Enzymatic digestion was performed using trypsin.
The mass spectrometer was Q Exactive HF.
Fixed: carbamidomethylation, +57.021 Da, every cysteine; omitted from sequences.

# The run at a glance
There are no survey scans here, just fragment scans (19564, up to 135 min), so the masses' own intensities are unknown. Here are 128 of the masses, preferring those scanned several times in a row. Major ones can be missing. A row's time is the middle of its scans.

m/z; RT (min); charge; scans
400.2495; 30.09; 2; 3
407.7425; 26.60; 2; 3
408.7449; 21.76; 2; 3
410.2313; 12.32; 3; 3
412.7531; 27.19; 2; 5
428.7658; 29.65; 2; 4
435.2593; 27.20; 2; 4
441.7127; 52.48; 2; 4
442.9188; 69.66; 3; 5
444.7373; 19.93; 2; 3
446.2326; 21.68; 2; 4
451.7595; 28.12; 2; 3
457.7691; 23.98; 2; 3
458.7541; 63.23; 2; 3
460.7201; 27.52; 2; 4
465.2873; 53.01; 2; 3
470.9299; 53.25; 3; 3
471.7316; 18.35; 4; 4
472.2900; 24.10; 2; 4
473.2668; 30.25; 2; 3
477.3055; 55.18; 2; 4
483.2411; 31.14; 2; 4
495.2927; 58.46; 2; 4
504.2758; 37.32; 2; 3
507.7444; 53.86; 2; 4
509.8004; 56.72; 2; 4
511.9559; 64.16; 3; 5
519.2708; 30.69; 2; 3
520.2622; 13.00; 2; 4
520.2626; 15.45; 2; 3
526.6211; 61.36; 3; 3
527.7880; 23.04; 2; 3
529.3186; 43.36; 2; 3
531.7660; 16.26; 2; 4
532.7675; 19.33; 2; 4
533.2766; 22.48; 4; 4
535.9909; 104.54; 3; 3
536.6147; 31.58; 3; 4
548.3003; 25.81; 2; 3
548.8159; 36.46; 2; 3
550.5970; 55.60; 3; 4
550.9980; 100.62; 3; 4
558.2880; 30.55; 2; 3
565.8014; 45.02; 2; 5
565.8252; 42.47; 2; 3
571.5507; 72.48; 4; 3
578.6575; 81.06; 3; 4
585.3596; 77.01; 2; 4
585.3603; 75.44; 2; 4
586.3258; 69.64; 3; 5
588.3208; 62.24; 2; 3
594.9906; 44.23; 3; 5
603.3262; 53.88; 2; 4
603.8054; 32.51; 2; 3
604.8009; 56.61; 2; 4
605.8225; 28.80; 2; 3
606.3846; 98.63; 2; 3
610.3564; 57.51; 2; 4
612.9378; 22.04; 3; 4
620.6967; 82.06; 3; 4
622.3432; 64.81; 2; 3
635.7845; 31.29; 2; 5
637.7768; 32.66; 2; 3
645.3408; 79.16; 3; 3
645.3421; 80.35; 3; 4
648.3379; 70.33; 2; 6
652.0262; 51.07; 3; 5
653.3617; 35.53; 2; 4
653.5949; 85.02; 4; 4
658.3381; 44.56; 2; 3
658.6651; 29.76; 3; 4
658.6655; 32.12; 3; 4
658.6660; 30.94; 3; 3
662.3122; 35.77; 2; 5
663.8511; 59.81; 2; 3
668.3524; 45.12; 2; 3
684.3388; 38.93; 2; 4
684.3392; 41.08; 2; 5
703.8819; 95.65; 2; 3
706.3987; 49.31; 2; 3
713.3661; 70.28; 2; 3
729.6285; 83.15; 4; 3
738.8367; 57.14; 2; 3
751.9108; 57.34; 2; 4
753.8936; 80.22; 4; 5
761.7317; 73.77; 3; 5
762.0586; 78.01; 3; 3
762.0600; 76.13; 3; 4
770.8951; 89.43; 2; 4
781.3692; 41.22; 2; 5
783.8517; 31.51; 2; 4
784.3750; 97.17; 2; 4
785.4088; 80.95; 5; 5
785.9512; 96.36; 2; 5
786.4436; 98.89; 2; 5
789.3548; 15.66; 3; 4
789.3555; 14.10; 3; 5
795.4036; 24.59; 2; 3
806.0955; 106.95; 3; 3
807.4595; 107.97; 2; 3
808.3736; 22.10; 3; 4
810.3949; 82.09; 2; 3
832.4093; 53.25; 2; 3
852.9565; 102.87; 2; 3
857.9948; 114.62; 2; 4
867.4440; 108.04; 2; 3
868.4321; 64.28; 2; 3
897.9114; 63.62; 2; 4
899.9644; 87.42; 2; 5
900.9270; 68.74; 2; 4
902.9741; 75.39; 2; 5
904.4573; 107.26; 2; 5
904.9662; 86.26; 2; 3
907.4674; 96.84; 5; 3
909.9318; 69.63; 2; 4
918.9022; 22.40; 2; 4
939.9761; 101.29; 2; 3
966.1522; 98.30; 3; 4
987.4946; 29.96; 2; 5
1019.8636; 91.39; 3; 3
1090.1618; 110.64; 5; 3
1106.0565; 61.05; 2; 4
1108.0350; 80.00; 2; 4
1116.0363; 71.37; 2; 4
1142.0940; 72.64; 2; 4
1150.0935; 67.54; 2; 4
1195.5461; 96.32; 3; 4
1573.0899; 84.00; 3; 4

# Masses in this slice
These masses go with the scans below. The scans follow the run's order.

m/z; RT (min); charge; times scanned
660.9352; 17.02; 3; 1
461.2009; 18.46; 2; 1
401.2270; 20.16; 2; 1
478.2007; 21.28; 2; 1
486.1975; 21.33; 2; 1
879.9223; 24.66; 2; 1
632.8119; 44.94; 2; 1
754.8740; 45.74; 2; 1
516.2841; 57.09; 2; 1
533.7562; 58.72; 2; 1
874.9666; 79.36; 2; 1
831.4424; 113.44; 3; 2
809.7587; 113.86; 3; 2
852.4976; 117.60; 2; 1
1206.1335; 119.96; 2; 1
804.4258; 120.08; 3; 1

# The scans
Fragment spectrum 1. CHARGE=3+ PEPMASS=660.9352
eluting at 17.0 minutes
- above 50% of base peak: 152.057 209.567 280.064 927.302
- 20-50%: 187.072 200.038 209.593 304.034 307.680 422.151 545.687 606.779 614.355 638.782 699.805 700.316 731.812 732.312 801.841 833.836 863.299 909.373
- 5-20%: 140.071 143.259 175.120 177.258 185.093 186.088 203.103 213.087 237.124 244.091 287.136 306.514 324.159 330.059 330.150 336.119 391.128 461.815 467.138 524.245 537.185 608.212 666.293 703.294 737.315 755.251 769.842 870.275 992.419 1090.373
Explained peaks:
614.355	y4
801.841	y15-CH4SO^2+
606.779	y11-CH4SO^2+
732.312	y13^2+ 13C
307.680	y4^2+
638.782	y11^2+
833.836	y15^2+
731.812	y13^2+
175.120	y1
524.245	y8^2+
703.294	y12^2+
186.088	b3
First choice: GAGEGM[+15.9949]GEGGDM[+15.9949]NGDWRPR
Probability correct: 0.90

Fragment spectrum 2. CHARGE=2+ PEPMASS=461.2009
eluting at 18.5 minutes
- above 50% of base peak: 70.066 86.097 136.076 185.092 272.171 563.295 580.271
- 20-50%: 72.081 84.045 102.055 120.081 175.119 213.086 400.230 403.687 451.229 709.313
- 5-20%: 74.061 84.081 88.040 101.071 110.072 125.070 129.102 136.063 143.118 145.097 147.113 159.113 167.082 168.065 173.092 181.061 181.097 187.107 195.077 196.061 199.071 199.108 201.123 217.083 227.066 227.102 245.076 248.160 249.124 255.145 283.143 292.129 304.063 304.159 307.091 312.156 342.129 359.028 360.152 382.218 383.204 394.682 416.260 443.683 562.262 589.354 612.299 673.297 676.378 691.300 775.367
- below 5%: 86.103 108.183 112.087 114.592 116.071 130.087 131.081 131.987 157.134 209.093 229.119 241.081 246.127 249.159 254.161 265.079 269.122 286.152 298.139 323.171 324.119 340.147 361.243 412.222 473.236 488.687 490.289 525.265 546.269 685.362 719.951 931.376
Explained peaks:
70.066	imm. P
185.092	a2
580.271	y4
175.119	y1
403.687	y6^2+
709.313	y5
120.081	imm. F
102.055	imm. E
451.229	y3
84.045	imm. E-H2O
213.086	b2
691.300	y5-H2O
562.262	y4-H2O
195.077	b2-H2O
304.159	y2
342.129	b3
88.040	a1
394.682	y6-H2O^2+
286.152	y2-H2O
324.119	b3-H2O
112.087	imm. R-NH3
First choice: DPEEFER
Probability correct: 0.99

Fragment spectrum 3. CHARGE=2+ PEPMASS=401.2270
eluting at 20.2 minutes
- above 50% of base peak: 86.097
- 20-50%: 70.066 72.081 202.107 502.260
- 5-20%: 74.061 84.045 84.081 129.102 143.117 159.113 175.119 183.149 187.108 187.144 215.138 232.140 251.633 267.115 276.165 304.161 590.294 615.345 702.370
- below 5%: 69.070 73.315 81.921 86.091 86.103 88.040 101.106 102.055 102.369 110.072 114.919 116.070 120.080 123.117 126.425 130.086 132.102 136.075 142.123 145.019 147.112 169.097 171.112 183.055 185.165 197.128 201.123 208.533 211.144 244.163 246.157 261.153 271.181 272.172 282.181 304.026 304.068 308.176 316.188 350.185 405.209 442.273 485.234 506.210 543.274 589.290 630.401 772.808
Explained peaks:
86.097	imm. L/I
502.260	y4
72.081	imm. V
70.066	imm. P
276.165	y2
251.633	y4^2+
187.108	b2
183.149	int LP-CO
175.119	y1
615.345	y5
159.113	a2
74.061	imm. T
702.370	y6
84.045	imm. E-H2O
211.144	int LP
102.055	imm. E
201.123	int SL
169.097	b2-H2O
485.234	y4-NH3
282.181	b3-H2O
405.209	y3
308.176	y5^2+
First choice: VSLPETR
Probability correct: 0.99

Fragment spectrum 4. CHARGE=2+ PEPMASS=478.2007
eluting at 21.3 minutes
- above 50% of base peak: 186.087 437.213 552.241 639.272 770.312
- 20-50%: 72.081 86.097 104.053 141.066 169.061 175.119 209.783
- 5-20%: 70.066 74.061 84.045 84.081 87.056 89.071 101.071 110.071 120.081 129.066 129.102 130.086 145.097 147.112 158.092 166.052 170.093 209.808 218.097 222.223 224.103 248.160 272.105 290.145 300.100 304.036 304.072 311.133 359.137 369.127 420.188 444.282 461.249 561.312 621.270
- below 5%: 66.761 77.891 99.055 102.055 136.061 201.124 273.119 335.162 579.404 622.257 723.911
Explained peaks:
186.087	b2
639.272	y5
437.213	y3
770.312	y6
552.241	y4
175.119	y1
169.061	b2-NH3
104.053	imm. M
300.100	b3-NH3
120.081	imm. F
158.092	a2
290.145	y2
311.133	y5-H2O^2+
420.188	y3-NH3
87.056	imm. N
273.119	y2-NH3
First choice: ANMSDFDR
Probability correct: 0.99

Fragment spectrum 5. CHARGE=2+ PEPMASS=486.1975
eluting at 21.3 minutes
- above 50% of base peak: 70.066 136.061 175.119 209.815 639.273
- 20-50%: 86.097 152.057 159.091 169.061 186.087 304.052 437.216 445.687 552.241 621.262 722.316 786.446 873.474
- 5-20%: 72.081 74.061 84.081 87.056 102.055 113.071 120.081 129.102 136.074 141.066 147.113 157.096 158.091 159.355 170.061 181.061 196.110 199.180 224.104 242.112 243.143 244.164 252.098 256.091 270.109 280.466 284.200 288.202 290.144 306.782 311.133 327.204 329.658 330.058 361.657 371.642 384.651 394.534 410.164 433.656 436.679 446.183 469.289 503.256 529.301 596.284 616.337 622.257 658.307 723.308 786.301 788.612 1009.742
Relative to scan 4, the neutral mass is about 15.99 Da heavier. The peaks in common include that scan's b2, y1, y2, y3, y4 and y5. Moved by the same mass: scan 4's y6 to 786.301.
Explained peaks:
639.273	y5
175.119	y1
437.216	y3
552.241	y4
621.262	y5-H2O
186.087	b2
169.061	b2-NH3
120.081	imm. F
786.301	y6
290.144	y2
311.133	y5-H2O^2+
158.091	a2
87.056	imm. N
384.651	y6-H2O^2+
First choice: ANM[+15.9949]SDFDR
Probability correct: 0.99

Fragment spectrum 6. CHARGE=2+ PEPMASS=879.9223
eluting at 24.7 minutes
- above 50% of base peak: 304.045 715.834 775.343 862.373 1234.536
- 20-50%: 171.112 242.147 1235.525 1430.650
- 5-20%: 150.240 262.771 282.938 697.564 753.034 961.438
Explained peaks:
775.343	y7
715.834	y14^2+
862.373	y8
1234.536	y12
1430.650	y14
242.147	b3
171.112	b2
961.438	y9
First choice: VAASPVGSEVSPSEEEGK
Probability correct: 0.90

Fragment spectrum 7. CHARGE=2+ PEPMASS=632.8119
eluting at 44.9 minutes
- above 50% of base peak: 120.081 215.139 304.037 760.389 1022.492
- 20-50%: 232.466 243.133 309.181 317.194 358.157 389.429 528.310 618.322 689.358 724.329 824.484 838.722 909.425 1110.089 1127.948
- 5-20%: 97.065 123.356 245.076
Explained peaks:
215.139	a2
120.081	imm. F
760.389	y8
1022.492	y10
618.322	y6
243.133	b2
689.358	y7
358.157	b3
317.194	y3
245.076	int ED
First choice: LEDFAASVDAAR
Probability correct: 0.99

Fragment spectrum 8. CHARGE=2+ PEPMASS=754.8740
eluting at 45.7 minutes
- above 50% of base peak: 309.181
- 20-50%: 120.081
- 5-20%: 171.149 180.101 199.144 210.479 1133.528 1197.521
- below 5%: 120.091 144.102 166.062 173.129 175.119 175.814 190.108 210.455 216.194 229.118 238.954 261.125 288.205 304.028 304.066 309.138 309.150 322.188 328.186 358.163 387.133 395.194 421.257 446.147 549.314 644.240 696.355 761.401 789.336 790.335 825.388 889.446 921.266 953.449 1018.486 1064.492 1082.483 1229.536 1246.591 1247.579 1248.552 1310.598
Explained peaks:
120.081	imm. F
171.149	a2
199.144	b2
1197.521	y9
1133.528	y9-CH4SO
322.188	y2
1310.598	y10
825.388	y6
175.119	y1
953.449	y7
696.355	y5
1082.483	y8
421.257	y3
358.163	int IDE
549.314	y4
328.186	int VID
1064.492	y8-H2O
First choice: VVIDEQEM[+15.9949]QVFR
Probability correct: 0.99

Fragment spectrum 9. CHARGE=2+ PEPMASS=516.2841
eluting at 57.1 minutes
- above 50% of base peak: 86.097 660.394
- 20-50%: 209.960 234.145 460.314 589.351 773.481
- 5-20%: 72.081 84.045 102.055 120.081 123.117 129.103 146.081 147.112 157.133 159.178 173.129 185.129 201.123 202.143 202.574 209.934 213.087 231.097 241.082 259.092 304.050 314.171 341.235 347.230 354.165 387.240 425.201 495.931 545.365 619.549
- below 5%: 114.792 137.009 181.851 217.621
Explained peaks:
86.097	imm. L/I
660.394	y6
589.351	y5
773.481	y7
234.145	y2
460.314	y4
231.097	a2
314.171	int ELA
354.165	b3-H2O
259.092	b2
173.129	int LS-CO
241.082	b2-H2O
347.230	y3
157.133	int LA-CO
147.112	y1
84.045	imm. E-H2O
201.123	int LS
185.129	int LA
129.103	y1-H2O
387.240	y7^2+
425.201	b4-H2O
102.055	a1
First choice: EELAELLSK
Probability correct: 0.99

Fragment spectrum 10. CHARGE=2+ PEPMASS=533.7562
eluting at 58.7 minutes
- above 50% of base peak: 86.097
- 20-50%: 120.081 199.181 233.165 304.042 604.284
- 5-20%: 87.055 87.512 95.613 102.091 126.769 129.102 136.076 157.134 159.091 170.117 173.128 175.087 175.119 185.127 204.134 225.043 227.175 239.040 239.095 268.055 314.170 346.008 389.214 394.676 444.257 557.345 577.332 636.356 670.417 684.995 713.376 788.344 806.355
Explained peaks: none
First choice: no confident match

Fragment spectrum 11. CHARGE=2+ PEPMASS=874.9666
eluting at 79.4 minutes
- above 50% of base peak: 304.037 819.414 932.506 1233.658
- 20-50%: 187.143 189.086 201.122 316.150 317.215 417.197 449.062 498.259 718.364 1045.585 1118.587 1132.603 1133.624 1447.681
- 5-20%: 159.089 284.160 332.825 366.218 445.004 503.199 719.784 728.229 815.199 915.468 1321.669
Explained peaks:
1233.658	y12
932.506	y9
819.414	y8
417.197	b4
718.364	y7
1045.585	y10
1132.603	y11
316.150	int SID
498.259	b5-H2O
317.215	y3
189.086	b2
201.122	int SI
915.468	y9-NH3
284.160	b3-H2O
First choice: TSIDVTSLLTGNTEGIK
Probability correct: 0.99

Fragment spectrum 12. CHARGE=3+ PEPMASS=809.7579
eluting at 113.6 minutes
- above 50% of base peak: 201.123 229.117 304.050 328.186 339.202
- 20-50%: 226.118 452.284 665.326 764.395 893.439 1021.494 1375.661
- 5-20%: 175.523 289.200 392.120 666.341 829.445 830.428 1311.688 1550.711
Explained peaks:
328.186	b3
229.117	b2
339.202	int PQL
201.123	a2
665.326	y5
226.118	int PQ
893.439	y7
1021.494	y8
1375.661	y11
452.284	int PQLI
764.395	y6
First choice: DLVVPQLISSPAWQEVTEM[+15.9949]LR
Probability correct: 0.90

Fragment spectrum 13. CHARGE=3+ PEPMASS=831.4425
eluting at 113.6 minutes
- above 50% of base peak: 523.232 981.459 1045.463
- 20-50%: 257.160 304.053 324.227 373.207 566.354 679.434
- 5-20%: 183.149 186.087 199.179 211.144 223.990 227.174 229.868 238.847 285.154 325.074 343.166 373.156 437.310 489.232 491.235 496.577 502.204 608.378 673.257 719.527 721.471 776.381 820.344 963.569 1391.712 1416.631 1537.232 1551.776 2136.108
Explained peaks:
1045.463	y9
523.232	y9^2+
981.459	y9-CH4SO
257.160	a4
679.434	int PLLIEL
324.227	int PLL
373.207	y3
566.354	int PLLIE
285.154	b4
608.378	b7
673.257	int PQM[+15.9949]EGN
186.087	b3
820.344	y7
1416.631	y13
963.569	b10
437.310	int PLLI
721.471	b8
491.235	y9-CH4SO^2+
373.156	int PQM[+15.9949]
First choice: AGGVPLLIELINSGLPQM[+15.9949]EGNPEK
Probability correct: 0.90

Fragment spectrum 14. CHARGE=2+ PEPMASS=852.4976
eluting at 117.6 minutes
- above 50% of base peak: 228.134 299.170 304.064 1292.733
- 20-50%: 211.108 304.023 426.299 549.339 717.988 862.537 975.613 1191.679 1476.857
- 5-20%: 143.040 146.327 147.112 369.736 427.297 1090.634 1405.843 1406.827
Explained peaks:
228.134	b2
299.170	b3
1292.733	y12
1476.857	y14
1191.679	y11
211.108	b2-NH3
549.339	y5
862.537	y8
975.613	y9
1405.843	y13
1090.634	y10
147.112	y1
First choice: VQALTTDISLIFAALK
Probability correct: 0.99

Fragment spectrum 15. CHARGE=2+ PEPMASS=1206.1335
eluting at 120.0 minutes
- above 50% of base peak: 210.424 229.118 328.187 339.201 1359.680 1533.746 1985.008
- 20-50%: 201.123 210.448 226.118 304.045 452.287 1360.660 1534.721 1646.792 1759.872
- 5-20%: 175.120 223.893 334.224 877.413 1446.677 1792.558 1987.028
Relative to scan 12, the neutral mass is about 16.00 Da lighter. The peaks in common include scan 12's b2 and b3. Moved by the same mass: scan 12's y11 to 1359.680.
Explained peaks:
1359.680	y11
1985.008	y17
1533.746	y13
328.187	b3
229.118	b2
339.201	int PQL
226.118	int PQ
1646.792	y14
201.123	a2
452.287	int PQLI
1759.872	y15
1446.677	y12
175.120	y1
First choice: DLVVPQLISSPAWQEVTEMLR
Probability correct: 0.90

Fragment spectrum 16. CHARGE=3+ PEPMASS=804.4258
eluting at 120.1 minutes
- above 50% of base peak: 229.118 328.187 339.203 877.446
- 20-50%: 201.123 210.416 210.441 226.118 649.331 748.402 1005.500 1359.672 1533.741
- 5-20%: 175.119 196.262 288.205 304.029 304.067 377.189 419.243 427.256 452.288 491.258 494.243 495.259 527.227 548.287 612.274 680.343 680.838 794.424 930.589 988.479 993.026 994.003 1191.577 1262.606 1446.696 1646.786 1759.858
The same neutral mass as scan 15, in a different charge state and at about the same time. Shared peaks include scan 15's b2, b3, y1, y11, y12 and y13.
Explained peaks:
328.187	b3
229.118	b2
877.446	y7
339.203	int PQL
226.118	int PQ
1005.500	y8
748.402	y6
201.123	a2
1359.672	y11
649.331	y5
1533.741	y13
1191.577	y9
988.479	y8-NH3
419.243	y3
452.288	int PQLI
175.119	y1
548.287	y4
1446.696	y12
427.256	b4
1262.606	y10
612.274	int PAWQE
494.243	y8-H2O^2+
993.026	y17^2+
680.343	y11^2+
288.205	y2
First choice: DLVVPQLISSPAWQEVTEMLR
Probability correct: 0.99

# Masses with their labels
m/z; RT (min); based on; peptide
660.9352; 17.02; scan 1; GAGEGM[+15.9949]GEGGDM[+15.9949]NGDWRPR
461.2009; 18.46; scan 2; DPEEFER
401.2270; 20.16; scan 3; VSLPETR
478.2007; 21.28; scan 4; ANMSDFDR
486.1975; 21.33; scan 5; ANM[+15.9949]SDFDR
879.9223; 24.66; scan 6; VAASPVGSEVSPSEEEGK
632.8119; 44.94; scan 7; LEDFAASVDAAR
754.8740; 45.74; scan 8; VVIDEQEM[+15.9949]QVFR
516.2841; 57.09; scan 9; EELAELLSK
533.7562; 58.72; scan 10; unassigned
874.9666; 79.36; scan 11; TSIDVTSLLTGNTEGIK
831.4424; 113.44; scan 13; AGGVPLLIELINSGLPQM[+15.9949]EGNPEK
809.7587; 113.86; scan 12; DLVVPQLISSPAWQEVTEM[+15.9949]LR
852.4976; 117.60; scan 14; VQALTTDISLIFAALK
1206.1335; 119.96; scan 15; DLVVPQLISSPAWQEVTEMLR
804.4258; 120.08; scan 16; DLVVPQLISSPAWQEVTEMLR